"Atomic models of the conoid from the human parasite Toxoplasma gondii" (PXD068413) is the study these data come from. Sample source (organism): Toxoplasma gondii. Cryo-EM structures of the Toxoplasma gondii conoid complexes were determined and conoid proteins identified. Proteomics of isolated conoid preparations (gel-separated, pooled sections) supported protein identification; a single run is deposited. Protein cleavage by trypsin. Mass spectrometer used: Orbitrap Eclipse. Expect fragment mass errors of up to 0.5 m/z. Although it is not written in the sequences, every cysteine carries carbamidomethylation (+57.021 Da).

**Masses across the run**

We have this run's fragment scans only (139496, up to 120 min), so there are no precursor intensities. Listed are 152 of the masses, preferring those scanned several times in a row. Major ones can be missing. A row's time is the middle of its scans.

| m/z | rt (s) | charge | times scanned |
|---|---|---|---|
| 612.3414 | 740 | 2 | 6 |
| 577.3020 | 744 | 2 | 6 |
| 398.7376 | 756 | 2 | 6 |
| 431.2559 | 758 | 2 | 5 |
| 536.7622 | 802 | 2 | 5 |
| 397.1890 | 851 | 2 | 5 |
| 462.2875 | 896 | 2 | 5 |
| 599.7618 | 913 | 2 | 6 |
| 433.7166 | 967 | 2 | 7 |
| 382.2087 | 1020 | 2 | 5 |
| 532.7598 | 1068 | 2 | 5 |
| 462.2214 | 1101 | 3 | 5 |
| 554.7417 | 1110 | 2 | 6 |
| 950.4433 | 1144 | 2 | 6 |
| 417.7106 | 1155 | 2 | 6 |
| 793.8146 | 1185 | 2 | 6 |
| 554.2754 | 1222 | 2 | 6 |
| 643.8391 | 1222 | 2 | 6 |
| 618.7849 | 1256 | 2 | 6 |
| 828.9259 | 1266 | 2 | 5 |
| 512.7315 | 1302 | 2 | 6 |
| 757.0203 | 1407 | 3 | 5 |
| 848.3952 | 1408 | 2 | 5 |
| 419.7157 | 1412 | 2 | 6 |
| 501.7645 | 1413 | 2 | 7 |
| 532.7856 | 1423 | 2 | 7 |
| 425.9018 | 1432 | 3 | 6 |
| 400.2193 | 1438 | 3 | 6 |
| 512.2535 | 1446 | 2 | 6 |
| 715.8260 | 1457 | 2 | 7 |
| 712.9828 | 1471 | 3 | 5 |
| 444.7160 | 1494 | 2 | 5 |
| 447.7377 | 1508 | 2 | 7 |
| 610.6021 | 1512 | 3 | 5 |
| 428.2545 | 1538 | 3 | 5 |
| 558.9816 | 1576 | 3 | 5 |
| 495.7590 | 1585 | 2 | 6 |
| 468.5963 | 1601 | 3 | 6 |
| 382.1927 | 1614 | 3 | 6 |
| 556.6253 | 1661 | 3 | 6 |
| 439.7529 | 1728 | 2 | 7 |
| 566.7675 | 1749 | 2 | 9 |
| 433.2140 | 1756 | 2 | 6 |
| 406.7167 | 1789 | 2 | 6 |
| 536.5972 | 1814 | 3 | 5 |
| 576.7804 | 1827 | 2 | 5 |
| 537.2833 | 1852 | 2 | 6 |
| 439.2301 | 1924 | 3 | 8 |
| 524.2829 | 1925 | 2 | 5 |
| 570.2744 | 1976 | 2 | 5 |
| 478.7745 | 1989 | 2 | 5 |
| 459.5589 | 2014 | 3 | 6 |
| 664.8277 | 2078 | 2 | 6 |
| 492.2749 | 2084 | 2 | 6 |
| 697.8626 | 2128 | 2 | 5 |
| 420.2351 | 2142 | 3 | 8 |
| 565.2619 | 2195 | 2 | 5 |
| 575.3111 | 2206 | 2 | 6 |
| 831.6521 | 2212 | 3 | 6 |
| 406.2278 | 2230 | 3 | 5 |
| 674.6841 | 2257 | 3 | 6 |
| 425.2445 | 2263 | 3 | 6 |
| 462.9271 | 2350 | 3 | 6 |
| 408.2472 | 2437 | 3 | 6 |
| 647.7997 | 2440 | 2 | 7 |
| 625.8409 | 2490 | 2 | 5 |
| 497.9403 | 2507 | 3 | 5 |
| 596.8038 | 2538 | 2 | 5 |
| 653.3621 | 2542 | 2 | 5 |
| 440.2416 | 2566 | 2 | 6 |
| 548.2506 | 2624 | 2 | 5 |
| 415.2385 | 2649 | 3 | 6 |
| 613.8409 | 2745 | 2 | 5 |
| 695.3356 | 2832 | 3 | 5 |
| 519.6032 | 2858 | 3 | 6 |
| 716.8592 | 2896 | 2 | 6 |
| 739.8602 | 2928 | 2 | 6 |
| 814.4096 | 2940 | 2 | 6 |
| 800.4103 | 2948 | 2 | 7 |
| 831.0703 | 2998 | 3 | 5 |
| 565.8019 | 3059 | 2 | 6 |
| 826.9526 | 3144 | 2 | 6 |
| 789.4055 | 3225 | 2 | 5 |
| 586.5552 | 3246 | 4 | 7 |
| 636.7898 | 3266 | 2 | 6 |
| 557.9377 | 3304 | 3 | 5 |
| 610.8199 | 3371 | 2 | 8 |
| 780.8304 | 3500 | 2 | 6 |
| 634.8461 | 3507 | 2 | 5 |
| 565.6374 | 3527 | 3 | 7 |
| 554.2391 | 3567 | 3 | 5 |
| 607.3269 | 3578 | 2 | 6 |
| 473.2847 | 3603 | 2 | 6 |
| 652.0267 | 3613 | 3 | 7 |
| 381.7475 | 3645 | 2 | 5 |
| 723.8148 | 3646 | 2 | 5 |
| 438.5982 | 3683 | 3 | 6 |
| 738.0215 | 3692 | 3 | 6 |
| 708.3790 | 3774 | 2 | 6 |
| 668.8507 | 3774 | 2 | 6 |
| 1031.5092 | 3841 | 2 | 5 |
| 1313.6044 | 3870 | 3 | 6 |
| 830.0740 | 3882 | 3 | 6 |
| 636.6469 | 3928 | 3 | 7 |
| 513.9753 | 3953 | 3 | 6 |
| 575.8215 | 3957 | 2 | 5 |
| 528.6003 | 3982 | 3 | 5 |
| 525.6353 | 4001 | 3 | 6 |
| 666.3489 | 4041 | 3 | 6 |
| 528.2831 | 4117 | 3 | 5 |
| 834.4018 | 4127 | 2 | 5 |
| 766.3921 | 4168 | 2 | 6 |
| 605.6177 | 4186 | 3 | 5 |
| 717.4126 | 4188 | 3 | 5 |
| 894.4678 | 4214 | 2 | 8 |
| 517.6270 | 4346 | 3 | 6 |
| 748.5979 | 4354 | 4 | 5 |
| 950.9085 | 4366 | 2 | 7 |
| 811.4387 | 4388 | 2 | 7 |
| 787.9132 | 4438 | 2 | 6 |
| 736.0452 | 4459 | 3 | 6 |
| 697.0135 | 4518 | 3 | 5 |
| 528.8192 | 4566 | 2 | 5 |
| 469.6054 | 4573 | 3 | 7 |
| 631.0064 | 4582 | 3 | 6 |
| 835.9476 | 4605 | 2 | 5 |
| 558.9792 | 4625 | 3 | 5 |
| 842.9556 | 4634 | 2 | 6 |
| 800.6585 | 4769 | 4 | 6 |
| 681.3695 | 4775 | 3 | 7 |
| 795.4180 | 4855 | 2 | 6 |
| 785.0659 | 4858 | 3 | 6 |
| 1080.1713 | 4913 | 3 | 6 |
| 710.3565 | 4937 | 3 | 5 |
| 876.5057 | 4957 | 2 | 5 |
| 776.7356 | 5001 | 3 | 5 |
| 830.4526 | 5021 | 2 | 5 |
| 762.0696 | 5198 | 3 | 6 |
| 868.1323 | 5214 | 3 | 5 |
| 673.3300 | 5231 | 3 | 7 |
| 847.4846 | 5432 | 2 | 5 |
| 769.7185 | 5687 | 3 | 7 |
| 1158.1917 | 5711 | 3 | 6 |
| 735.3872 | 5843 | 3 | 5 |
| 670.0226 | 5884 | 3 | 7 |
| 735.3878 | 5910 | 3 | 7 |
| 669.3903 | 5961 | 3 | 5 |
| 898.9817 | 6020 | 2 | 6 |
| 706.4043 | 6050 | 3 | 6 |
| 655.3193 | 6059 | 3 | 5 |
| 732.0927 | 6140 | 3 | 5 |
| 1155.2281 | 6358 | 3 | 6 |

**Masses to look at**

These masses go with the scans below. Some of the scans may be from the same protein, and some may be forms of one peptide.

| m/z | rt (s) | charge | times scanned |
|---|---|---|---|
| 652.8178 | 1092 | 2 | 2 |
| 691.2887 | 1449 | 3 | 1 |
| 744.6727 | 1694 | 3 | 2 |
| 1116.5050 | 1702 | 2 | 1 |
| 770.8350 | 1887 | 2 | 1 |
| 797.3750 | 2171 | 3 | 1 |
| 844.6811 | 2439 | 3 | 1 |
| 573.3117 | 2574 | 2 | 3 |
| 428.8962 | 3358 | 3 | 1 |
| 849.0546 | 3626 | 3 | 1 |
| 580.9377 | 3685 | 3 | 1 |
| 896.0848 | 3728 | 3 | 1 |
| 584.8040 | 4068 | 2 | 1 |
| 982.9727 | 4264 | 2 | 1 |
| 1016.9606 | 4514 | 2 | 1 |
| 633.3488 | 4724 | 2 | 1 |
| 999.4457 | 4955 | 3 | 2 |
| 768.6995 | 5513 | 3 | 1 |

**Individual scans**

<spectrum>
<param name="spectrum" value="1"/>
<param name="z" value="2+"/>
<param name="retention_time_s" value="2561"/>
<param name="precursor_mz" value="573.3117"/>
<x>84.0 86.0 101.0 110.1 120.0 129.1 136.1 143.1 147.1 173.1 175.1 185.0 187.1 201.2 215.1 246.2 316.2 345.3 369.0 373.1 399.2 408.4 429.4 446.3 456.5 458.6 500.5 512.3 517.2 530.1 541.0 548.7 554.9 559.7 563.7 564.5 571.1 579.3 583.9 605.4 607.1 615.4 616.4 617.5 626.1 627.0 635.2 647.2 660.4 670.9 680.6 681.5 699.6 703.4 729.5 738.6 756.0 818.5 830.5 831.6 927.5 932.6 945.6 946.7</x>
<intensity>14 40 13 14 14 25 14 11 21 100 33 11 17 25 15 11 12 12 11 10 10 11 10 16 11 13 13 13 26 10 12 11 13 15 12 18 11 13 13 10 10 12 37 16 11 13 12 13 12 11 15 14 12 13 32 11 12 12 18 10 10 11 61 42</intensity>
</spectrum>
Peak annotations: 175.1 (y1 +R), 446.3 (y4 +VGD), 517.2 (y5 +A), 616.4 (y6 +V), 729.5 (y7 +L), 830.5 (y8 +T), 945.6 (y9 +D), 201.2 (b2 +TV), 316.2 (b3 +D), 927.5 (y9-H2O), 399.2 (b4-H2O), 512.3 (b5-H2O), 173.1 (a2), 564.5 (precursor-H2O²⁺), 86.0 (L/I immonium), 617.5 (y6 13C), 831.6 (y8 13C), 946.7 (y9 13C)
Best hit: TVDTLVAVGDR 0.99

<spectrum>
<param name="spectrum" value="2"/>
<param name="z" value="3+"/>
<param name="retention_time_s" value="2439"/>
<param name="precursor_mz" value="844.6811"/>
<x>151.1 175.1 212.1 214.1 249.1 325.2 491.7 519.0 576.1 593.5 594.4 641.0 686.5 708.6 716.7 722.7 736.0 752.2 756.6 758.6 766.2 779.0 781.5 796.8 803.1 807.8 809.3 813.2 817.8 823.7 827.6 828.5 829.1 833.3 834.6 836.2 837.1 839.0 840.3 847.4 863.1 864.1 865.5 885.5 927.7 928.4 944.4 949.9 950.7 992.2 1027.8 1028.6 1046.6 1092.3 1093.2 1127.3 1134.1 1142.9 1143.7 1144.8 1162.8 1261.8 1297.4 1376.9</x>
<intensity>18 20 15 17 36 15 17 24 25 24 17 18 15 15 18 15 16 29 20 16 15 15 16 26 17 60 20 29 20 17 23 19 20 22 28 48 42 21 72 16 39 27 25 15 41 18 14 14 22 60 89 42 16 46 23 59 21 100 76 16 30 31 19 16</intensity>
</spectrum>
Peak annotations: 175.1 (y1 +R), 593.5 (y5), 708.6 (y6 +D), 519.0 (y9²⁺ +RGD), 641.0 (y11²⁺ +ED), 827.6 (y14²⁺ +EED), 863.1 (y15²⁺ +A), 927.7 (y16²⁺ +E), 992.2 (y17²⁺ +E), 1027.8 (y18²⁺ +A), 1092.3 (y19²⁺ +E), 1142.9 (y20²⁺ +T), 249.1 (b2 +TM(ox)), 817.8 (b14-H2O²⁺), 839.0 (precursor-H2O³⁺)
Best hit: TM(ox)TEAEEAEEDEDRGDDAAYLR 0.99

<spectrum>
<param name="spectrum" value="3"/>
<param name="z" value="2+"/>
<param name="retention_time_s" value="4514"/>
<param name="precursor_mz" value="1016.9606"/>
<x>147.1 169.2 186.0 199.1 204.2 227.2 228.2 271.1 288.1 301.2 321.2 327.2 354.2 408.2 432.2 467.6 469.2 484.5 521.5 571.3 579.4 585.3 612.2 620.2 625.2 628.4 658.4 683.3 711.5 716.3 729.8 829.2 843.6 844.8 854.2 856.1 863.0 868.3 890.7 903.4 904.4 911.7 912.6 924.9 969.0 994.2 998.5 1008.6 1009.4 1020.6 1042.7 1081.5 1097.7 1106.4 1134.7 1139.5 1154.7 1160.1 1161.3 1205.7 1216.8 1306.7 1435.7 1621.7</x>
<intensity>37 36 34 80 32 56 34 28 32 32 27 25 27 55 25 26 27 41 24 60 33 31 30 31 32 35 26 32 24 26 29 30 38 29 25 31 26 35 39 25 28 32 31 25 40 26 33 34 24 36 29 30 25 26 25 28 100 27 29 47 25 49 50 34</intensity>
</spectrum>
Peak annotations: 147.1 (y1 +K), 321.2 (y3 +SS), 408.2 (y4 +S), 571.3 (y5 +Y), 628.4 (y6 +G), 904.4 (y8 +EF), 1205.7 (y10 +WD), 1306.7 (y11 +T), 1435.7 (y12 +E), 1621.7 (y14 +DA), 227.2 (b2 +LI), 199.1 (a2)
Best hit: LIGQDAETWDEFGYSSSK 0.99

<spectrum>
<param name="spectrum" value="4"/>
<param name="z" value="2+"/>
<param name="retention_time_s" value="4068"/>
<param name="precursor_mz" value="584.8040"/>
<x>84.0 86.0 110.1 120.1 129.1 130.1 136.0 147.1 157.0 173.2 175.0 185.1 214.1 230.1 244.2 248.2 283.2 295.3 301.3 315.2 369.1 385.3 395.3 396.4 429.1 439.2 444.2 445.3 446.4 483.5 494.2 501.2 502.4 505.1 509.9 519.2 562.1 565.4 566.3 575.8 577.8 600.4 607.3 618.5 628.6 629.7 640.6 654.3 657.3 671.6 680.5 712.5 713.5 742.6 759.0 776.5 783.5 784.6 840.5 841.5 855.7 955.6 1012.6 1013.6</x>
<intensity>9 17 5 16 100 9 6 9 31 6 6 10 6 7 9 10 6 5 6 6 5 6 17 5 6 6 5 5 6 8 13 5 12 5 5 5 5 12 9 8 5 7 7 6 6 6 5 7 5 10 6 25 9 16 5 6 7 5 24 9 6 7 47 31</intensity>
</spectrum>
Peak annotations: 147.1 (y1 +K), 248.2 (y2 +T), 395.3 (y3 +F), 494.2 (y4 +V), 565.4 (y5 +A), 712.5 (y6 +F), 783.5 (y7 +A), 840.5 (y8 +G), 955.6 (y9 +D), 1012.6 (y10 +G), 157.0 (b2 +GV), 214.1 (b3 +G), 230.1 (y2-H2O), 439.2 (b6-H2O), 657.3 (b8-H2O), 129.1 (a2), 301.3 (a4), 575.8 (precursor-H2O²⁺), 120.1 (F immonium), 396.4 (y3 13C), 713.5 (y6 13C), 841.5 (y8 13C), 1013.6 (y10 13C)
Best hit: GVGDGAFAVFTK 0.99

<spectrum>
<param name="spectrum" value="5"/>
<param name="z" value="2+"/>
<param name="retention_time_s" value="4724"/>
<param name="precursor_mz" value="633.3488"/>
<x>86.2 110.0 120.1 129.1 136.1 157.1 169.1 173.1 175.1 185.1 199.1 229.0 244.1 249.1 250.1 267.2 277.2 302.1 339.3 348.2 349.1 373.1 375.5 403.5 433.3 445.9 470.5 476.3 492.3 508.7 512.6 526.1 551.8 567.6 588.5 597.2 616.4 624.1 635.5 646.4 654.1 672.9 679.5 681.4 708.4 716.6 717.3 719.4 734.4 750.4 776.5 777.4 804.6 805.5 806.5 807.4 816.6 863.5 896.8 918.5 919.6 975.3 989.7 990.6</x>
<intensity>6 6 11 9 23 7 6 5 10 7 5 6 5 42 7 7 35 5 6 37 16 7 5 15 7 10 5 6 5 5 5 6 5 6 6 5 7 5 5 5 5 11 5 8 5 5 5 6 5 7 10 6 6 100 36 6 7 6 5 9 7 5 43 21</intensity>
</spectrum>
Peak annotations: 175.1 (y1 +R), 708.4 (y6), 805.5 (y7 +P), 403.5 (y7²⁺), 918.5 (y8 +L), 989.7 (y9 +A), 551.8 (y10²⁺ +I), 277.2 (b2 +YI), 348.2 (b3 +A), 157.1 (y1-H2O), 249.1 (a2), 433.3 (a4), 86.2 (L/I immonium), 120.1 (F immonium), 806.5 (y7 13C), 919.6 (y8 13C), 990.6 (y9 13C)
Best hit: YIALPGESIFR 0.99

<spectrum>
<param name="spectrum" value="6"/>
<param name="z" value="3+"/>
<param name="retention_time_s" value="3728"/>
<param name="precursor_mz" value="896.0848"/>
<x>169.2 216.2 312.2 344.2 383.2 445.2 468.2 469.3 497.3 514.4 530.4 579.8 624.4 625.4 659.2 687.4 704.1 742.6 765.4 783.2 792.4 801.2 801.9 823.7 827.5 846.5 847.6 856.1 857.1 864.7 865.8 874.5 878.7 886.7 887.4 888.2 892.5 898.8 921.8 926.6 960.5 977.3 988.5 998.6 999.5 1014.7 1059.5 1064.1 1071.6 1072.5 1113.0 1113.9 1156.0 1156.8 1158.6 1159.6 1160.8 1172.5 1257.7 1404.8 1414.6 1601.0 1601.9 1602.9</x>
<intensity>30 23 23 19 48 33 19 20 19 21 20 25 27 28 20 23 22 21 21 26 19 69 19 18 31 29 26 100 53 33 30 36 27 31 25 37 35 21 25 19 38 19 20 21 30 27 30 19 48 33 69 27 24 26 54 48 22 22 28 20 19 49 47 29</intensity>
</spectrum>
Peak annotations: 1071.6 (y10), 1158.6 (y11 +S), 579.8 (y11²⁺), 1257.7 (y12 +V), 1404.8 (y13 +F), 469.3 (y13³⁺), 1601.0 (y15 +PV), 801.2 (y15²⁺), 921.8 (y17²⁺ +IQ), 1014.7 (y19²⁺ +DA), 1064.1 (y20²⁺ +V), 1113.0 (y21²⁺ +P), 1156.0 (y22²⁺ +S), 216.2 (b3 +GAS), 659.2 (b7), 445.2 (b5-H2O), 827.5 (b9-H2O), 1072.5 (y10 13C), 1159.6 (y11 13C), 1601.9 (y15 13C)
Best hit: GASCSPVDAIQPVFVSPSHSGNESEK 0.99

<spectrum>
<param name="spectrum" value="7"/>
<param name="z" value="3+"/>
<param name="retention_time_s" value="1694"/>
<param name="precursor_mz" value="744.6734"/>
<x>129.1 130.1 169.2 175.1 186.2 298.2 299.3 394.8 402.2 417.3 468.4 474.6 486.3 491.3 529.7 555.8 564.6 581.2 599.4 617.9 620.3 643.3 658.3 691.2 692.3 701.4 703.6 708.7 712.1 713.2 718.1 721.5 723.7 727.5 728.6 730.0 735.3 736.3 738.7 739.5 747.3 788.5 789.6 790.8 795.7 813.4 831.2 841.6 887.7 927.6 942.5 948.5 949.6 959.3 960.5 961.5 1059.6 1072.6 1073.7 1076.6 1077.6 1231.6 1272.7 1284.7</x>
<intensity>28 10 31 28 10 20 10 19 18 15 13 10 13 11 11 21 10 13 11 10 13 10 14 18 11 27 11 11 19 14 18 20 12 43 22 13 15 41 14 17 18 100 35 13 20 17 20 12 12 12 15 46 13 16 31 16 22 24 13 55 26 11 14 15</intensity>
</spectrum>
Peak annotations: 491.3 (y4), 620.3 (y5 +E), 691.2 (y6 +A), 788.5 (y7 +P), 394.8 (y7²⁺), 948.5 (y8 +C), 1076.6 (y9 +Q), 1272.7 (y11 +PV), 959.3 (y17²⁺), 417.3 (b4), 813.4 (b8), 960.5 (b9 +M(ox)), 1284.7 (b12 +PVQ), 298.2 (b3-H2O), 942.5 (b9-H2O), 175.1 (y1 or a2), 789.6 (y7 13C), 949.6 (y8 13C), 961.5 (b9 13C), 1077.6 (y9 13C)
Best hit: DSLTASHTM(ox)PVQCPAETNTR 0.99

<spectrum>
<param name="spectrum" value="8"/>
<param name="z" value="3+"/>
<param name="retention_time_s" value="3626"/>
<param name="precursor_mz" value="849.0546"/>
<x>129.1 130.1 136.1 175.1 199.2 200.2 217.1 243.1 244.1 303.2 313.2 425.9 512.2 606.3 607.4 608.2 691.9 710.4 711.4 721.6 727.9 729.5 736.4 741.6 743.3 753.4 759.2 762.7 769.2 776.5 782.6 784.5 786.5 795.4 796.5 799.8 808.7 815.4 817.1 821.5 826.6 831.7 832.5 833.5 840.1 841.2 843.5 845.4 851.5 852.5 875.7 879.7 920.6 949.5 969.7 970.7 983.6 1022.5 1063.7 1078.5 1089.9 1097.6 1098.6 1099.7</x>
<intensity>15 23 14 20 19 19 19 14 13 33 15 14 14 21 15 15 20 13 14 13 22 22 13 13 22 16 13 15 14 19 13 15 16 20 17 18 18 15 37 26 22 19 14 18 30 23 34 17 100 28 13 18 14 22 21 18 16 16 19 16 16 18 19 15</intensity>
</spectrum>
Peak annotations: 175.1 (y1 +R), 303.2 (y2 +Q), 606.3 (y5 +TSD), 753.4 (y6 +F), 425.9 (y7²⁺ +P), 949.5 (y8 +V), 199.2 (b2 +VV), 313.2 (b3 +N), 821.5 (b7), 920.6 (b8 +V), 736.4 (y6-NH3), 1078.5 (y9-H2O), 843.5 (precursor-H2O³⁺), 136.1 (Y immonium)
Best hit: VVNCYGQVTNADQM(ox)VPFTSDQR 0.99

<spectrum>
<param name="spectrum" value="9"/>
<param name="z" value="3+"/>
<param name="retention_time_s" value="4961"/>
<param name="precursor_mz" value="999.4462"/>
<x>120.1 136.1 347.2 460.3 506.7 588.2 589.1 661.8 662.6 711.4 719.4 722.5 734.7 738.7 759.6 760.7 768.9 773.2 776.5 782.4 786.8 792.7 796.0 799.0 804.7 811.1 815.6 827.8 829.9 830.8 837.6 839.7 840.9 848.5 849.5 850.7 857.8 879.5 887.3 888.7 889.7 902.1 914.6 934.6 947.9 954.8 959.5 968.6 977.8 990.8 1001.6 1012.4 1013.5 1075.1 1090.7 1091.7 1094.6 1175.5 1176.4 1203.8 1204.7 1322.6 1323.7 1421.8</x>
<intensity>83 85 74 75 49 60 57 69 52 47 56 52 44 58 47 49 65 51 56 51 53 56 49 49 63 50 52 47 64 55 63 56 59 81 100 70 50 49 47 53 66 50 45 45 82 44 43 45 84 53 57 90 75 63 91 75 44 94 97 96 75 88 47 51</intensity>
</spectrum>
Peak annotations: 347.2 (y3 +AEK), 460.3 (y4 +L), 719.4 (y6 +CV), 848.5 (y7 +E), 1090.7 (y9 +NQ), 1203.8 (y10 +L), 1012.4 (b8), 506.7 (b8²⁺), 1175.5 (b9 +Y), 1322.6 (b10 +F), 661.8 (b10²⁺), 711.4 (b11²⁺ +V), 804.7 (b13²⁺ +GE), 120.1 (F immonium), 136.1 (Y immonium), 1091.7 (y9 13C), 1204.7 (y10 13C), 1323.7 (b10 13C)
Best hit: RCECDAGYYFVGESVLNQECVLAEK 0.99

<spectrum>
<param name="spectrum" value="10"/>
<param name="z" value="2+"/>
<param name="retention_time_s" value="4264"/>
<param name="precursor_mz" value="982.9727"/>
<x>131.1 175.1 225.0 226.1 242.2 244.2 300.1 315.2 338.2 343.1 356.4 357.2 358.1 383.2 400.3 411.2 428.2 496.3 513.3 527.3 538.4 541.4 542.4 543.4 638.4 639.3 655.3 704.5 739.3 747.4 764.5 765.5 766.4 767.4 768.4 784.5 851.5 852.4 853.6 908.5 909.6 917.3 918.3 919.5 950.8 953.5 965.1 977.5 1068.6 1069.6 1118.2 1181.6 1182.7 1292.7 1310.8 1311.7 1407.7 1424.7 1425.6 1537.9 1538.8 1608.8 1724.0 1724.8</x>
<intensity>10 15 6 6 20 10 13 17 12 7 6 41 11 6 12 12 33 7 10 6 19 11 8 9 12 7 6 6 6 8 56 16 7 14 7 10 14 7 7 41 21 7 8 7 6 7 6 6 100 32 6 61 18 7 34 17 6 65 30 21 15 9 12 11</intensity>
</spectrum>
Peak annotations: 175.1 (y1 +R), 338.2 (y2 +Y), 538.4 (y4 +SI), 764.5 (y6 +PE), 851.5 (y7 +S), 908.5 (y8 +G), 1068.6 (y9 +C), 1181.6 (y10 +I), 1310.8 (y11 +E), 1424.7 (y12 +N), 1537.9 (y13 +L), 1608.8 (y14 +A), 1724.0 (y15 +D), 242.2 (b2 +LQ), 357.2 (b3 +D), 428.2 (b4 +A), 541.4 (b5 +L), 655.3 (b6 +N), 784.5 (b7 +E), 747.4 (y6-NH3), 1292.7 (y11-H2O), 1407.7 (y12-NH3), 853.6 (y15-H2O²⁺), 411.2 (b4-NH3), 638.4 (b6-NH3), 767.4 (b7-NH3), 400.3 (a4), 513.3 (a5), 358.1 (b3 13C), 765.5 (y6 13C), 768.4 (b7-NH3 13C), 852.4 (y7 13C), 909.6 (y8 13C), 1069.6 (y9 13C), 1182.7 (y10 13C), 1311.7 (y11 13C), 1425.6 (y12 13C), 1538.8 (y13 13C), 1724.8 (y15 13C)
Best hit: LQDALNEICGSPESIYR 0.99

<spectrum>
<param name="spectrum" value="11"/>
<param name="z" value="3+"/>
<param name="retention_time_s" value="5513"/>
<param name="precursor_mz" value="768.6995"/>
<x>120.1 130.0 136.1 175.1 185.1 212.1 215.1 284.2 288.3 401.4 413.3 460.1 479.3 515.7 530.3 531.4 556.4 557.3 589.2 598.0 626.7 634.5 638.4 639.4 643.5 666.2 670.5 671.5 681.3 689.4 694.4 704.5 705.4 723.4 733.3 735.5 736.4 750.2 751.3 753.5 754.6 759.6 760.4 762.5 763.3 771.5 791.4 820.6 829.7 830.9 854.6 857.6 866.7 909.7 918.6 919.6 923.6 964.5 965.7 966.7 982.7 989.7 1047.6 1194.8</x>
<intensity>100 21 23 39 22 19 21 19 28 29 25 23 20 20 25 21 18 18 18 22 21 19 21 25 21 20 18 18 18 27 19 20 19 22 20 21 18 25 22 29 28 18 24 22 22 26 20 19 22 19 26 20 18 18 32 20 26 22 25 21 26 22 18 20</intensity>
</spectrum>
Peak annotations: 175.1 (y1 +R), 288.3 (y2 +L), 401.4 (y3 +L), 530.3 (y4 +E), 643.5 (y5 +L), 771.5 (y6 +Q), 918.6 (y7 +M(ox)), 666.2 (b6), 964.5 (b9 +SPN), 556.4 (b10²⁺ +F), 753.5 (b7 or y6-H2O), 120.1 (F immonium), 919.6 (y7 13C)
Best hit: TGVM(ox)CTSPNFFQM(ox)QLELLR 0.99

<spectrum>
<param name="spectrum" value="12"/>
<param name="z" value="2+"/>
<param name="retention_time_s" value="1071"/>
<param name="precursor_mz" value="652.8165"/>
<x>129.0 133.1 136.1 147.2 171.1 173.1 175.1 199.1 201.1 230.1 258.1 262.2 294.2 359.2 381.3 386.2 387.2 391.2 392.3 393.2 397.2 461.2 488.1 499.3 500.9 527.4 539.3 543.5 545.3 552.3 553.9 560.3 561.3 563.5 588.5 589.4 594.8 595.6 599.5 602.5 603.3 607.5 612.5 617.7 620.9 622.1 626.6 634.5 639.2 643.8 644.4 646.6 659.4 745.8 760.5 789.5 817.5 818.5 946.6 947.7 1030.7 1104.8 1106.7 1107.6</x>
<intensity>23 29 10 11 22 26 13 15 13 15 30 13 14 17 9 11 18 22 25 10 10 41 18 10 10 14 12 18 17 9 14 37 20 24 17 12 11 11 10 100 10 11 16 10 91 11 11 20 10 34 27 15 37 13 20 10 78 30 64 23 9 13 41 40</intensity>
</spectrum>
Peak annotations: 175.1 (y1 +R), 262.2 (y2 +S), 461.2 (y4 +AQ), 560.3 (y5 +V), 659.4 (y6 +V), 760.5 (y7 +T), 817.5 (y8 +G), 946.6 (y9 +E), 1106.7 (y10 +C), 553.9 (y10²⁺), 602.5 (y11²⁺ +P), 199.1 (b2 +TP), 359.2 (b3 +C), 545.3 (b5 +EG), 171.1 (a2), 643.8 (precursor-H2O²⁺), 818.5 (y8 13C), 947.7 (y9 13C)
Best hit: TPCEGTVVAQSR 0.99

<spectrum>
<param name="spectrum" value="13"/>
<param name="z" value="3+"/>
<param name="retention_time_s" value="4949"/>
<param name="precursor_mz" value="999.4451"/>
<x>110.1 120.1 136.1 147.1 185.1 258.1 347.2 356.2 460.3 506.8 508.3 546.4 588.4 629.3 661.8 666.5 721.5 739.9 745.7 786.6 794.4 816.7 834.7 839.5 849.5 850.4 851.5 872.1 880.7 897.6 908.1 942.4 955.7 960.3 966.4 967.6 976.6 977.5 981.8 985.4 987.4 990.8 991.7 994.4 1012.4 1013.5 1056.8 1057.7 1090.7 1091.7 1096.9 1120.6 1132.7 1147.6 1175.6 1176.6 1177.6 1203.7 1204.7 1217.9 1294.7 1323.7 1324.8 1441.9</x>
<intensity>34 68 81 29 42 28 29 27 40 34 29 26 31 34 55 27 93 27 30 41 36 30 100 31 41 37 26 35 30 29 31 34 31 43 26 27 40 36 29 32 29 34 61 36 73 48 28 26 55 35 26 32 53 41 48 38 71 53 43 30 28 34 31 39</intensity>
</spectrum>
The same precursor as scan 9 and at about the same time. Recurring here: scan 9's b8, b8²⁺, b9, b10²⁺, y3, y4, y9 and y10.
Peak annotations: 147.1 (y1 +K), 347.2 (y3 +AE), 460.3 (y4 +L), 976.6 (y8), 1090.7 (y9 +N), 1203.7 (y10 +L), 721.5 (b5), 849.5 (b7 +AG), 1012.4 (b8 +Y), 506.8 (b8²⁺), 1175.6 (b9 +Y), 661.8 (b10²⁺ +F), 739.9 (b12²⁺ +VG), 897.6 (b15²⁺ +ESV), 258.1 (y2-H2O), 1294.7 (a10), 120.1 (F immonium), 136.1 (Y immonium), 1013.5 (b8 13C), 1091.7 (y9 13C), 1176.6 (b9 13C), 1204.7 (y10 13C)
Best hit: RCECDAGYYFVGESVLNQECVLAEK 0.99

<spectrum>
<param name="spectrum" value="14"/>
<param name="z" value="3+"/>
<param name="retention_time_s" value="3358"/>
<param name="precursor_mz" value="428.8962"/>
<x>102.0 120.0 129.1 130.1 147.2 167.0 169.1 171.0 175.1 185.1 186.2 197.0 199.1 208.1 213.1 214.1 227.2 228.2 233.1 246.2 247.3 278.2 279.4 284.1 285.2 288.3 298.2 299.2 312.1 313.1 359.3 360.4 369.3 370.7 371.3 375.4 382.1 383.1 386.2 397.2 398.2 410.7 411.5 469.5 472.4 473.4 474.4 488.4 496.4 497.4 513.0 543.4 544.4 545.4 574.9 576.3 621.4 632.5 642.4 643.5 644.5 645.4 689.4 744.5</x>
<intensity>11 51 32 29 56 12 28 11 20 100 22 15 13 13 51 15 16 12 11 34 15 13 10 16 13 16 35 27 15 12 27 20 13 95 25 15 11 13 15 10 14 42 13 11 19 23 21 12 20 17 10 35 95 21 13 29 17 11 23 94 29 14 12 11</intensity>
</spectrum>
Peak annotations: 175.1 (y1 +R), 576.3 (y4 +HTY), 689.4 (y5 +I), 469.5 (y7²⁺ +TF), 513.0 (y8²⁺ +S), 233.1 (a2), 120.0 (F immonium)
Best hit: LFSTFIHTYR 0.90

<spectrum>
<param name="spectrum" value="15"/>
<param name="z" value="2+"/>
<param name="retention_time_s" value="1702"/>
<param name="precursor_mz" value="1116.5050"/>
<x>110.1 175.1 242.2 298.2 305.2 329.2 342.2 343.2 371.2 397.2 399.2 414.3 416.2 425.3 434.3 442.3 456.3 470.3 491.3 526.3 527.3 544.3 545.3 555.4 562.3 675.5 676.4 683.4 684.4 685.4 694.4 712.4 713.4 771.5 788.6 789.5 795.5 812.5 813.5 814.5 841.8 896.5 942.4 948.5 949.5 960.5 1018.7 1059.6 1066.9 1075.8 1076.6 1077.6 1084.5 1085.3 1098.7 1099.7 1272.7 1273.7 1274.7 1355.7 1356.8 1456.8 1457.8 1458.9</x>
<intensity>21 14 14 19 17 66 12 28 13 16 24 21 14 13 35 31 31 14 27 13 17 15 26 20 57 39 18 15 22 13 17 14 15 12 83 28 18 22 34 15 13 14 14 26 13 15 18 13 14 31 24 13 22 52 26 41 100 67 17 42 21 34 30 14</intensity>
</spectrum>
The same neutral mass as scan 7, in a different charge state and at about the same time. Shared peaks include scan 7's b8, b9, y4, y7, y8, y9 and y11.
Peak annotations: 491.3 (y4), 788.6 (y7 +PAE), 948.5 (y8 +C), 1076.6 (y9 +Q), 1272.7 (y11 +PV), 712.4 (b7), 813.5 (b8 +T), 960.5 (b9 +M(ox)), 298.2 (b3-H2O), 399.2 (b4-H2O), 470.3 (b5-H2O), 694.4 (b7-H2O), 795.5 (b8-H2O), 942.4 (b9-H2O), 684.4 (a7), 175.1 (a2 or y1), 771.5 (y7-NH3 or b14²⁺), 110.1 (H immonium), 789.5 (y7 13C), 814.5 (b8 13C), 949.5 (y8 13C), 1077.6 (y9 13C), 1273.7 (y11 13C)
Best hit: DSLTASHTM(ox)PVQCPAETNTR 0.90

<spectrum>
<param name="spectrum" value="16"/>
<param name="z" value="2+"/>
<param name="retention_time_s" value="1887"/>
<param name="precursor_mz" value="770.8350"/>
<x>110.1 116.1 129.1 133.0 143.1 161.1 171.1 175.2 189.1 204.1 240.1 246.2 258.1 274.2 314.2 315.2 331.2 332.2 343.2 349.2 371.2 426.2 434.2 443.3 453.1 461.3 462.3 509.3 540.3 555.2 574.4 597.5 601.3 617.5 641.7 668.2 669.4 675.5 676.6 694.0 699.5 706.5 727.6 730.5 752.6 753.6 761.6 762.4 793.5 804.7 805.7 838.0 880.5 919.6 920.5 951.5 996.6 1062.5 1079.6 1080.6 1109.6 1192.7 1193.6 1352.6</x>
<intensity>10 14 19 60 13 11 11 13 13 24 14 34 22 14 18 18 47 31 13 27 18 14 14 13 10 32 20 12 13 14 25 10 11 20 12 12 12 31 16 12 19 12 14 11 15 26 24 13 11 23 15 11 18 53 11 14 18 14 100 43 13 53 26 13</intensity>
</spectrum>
Peak annotations: 204.1 (y2 +GK), 461.3 (y4 +EQ), 574.4 (y5 +L), 675.5 (y6 +T), 919.6 (y8 +DE), 1079.6 (y9 +C), 540.3 (y9²⁺), 1192.7 (y10 +L), 1352.6 (y11 +C), 727.6 (y12²⁺ +T), 189.1 (b2 +ST), 349.2 (b3 +C), 462.3 (b4 +L), 129.1 (y1-H2O), 314.2 (y3-H2O), 443.3 (y4-H2O), 171.1 (b2-H2O), 331.2 (b3-H2O), 434.2 (a4), 1062.5 (b9-H2O or y9-NH3), 676.6 (y6 13C), 920.5 (y8 13C), 1193.6 (y10 13C)
Best hit: STCLCDETLEQGK 0.99

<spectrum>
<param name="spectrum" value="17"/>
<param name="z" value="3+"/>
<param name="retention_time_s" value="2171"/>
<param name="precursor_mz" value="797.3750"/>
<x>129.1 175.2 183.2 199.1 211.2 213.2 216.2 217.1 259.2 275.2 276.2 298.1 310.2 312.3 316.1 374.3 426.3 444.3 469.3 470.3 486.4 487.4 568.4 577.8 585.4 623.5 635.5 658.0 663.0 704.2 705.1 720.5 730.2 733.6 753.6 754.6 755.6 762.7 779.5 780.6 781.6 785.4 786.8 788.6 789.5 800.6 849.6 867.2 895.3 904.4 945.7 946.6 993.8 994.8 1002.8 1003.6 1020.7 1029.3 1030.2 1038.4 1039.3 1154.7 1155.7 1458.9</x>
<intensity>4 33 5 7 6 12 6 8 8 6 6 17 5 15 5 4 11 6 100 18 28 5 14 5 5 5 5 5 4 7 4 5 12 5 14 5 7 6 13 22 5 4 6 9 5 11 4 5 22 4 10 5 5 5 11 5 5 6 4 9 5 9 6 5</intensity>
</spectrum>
Peak annotations: 275.2 (y3 +GAK), 374.3 (y4 +V), 1154.7 (y12), 577.8 (y12²⁺), 658.0 (y13²⁺ +C), 730.2 (y15²⁺ +GS), 895.3 (y18²⁺ +GCI), 945.7 (y19²⁺ +T), 1002.8 (y20²⁺ +N), 1038.4 (y21²⁺ +A), 217.1 (b2 +DT), 316.1 (b3 +V), 129.1 (y1-H2O), 199.1 (b2-H2O), 298.1 (b3-H2O), 904.4 (a9), 1155.7 (y12 13C)
Best hit: DTVANTGCIGSCPAHSSTTVVGAK 0.99

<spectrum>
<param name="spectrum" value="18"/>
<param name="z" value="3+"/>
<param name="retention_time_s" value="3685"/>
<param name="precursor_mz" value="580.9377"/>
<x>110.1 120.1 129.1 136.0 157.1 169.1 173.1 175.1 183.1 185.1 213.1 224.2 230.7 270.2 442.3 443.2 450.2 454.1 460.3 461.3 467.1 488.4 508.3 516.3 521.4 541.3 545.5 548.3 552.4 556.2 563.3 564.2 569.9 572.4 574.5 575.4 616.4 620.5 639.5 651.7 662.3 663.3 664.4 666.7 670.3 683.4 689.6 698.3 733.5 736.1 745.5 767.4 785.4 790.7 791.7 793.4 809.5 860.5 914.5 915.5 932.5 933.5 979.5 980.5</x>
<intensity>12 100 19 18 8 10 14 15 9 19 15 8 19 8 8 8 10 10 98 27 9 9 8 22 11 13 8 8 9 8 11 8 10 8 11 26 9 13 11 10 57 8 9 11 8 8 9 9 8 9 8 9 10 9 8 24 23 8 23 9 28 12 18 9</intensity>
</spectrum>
Peak annotations: 175.1 (y1 +R), 460.3 (y4 +PTS), 230.7 (y4²⁺), 575.4 (y5 +D), 662.3 (y6 +S), 809.5 (y7 +F), 698.3 (b7), 785.4 (b8 +S), 932.5 (b9 +F), 157.1 (y1-H2O), 442.3 (y4-H2O), 767.4 (b8-H2O), 110.1 (H immonium), 120.1 (F immonium), 461.3 (y4 13C), 663.3 (y6 13C), 933.5 (b9 13C)
Best hit: GTSHPAFSFFSDPTSR 0.99

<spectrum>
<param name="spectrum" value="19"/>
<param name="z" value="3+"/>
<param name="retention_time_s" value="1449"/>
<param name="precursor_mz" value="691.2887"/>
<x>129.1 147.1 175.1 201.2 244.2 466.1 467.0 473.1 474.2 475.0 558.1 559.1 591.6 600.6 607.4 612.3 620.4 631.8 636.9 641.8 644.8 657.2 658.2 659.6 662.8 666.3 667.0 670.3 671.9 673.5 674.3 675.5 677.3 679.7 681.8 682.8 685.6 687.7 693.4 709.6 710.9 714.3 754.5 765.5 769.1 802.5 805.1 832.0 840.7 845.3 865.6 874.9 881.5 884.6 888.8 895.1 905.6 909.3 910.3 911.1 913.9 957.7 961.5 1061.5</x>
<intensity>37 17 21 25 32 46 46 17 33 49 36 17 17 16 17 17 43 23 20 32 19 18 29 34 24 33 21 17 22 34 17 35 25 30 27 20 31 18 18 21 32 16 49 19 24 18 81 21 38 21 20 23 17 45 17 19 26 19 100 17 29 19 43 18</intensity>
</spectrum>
Peak annotations: 175.1 (y1 +R), 558.1 (y4 +GYY), 961.5 (y7 +CDK), 675.5 (y10²⁺ +ECV), 710.9 (y11²⁺ +A), 754.5 (y12²⁺ +S), 805.1 (y13²⁺ +T), 840.7 (y14²⁺ +A), 957.7 (y16²⁺ +M(ox)S), 685.6 (precursor-H2O³⁺), 559.1 (y4 13C)
Best hit: GTM(ox)SATSAECVCDKGYYR 0.99

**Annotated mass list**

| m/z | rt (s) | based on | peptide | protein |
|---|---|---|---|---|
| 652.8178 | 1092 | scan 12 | TPCEGTVVAQSR | TGRH88_069420 |
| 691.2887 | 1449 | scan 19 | GTM(ox)SATSAECVCDKGYYR | TGRH88_069420 |
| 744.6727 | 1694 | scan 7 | DSLTASHTM(ox)PVQCPAETNTR | TGRH88_069420 |
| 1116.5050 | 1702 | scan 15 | DSLTASHTM(ox)PVQCPAETNTR | TGRH88_069420 |
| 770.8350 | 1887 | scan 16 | STCLCDETLEQGK | TGRH88_069420 |
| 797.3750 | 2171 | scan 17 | DTVANTGCIGSCPAHSSTTVVGAK | TGRH88_069420 |
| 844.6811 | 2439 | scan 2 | TM(ox)TEAEEAEEDEDRGDDAAYLR | TGRH88_069420 |
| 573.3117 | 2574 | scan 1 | TVDTLVAVGDR | TGRH88_069420 |
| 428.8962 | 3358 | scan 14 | LFSTFIHTYR | TGRH88_069420 |
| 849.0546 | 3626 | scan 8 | VVNCYGQVTNADQM(ox)VPFTSDQR | TGRH88_069420 |
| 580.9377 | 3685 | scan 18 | GTSHPAFSFFSDPTSR | TGRH88_069420 |
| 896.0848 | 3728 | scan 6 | GASCSPVDAIQPVFVSPSHSGNESEK | TGRH88_069420 |
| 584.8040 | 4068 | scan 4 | GVGDGAFAVFTK | TGRH88_069420 |
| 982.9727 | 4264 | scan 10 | LQDALNEICGSPESIYR | TGRH88_069420 |
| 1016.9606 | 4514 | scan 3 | LIGQDAETWDEFGYSSSK | TGRH88_069420 |
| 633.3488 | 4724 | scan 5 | YIALPGESIFR | TGRH88_069420 |
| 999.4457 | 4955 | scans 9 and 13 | RCECDAGYYFVGESVLNQECVLAEK | TGRH88_069420 |
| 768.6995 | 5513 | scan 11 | TGVM(ox)CTSPNFFQM(ox)QLELLR | TGRH88_069420 |

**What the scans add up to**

- Scans 1, 2, 3, 4, 5, 6, 7, 8, 9, 10, 11, 12, 13, 14, 15, 16, 17, 18 and 19: 17 peptides of Cysteine repeat modular protein A (TGRH88_069420, A0A7J6K144). These scans cover residues 247-262, 280-305, 496-512, 542-563, 572-584, 801-842, 925-934, 952-963, 1574-1597, 1603-1627, 1895-1932, 2408-2418, 2866-2887 and 3105-3122 of its 3133 residues.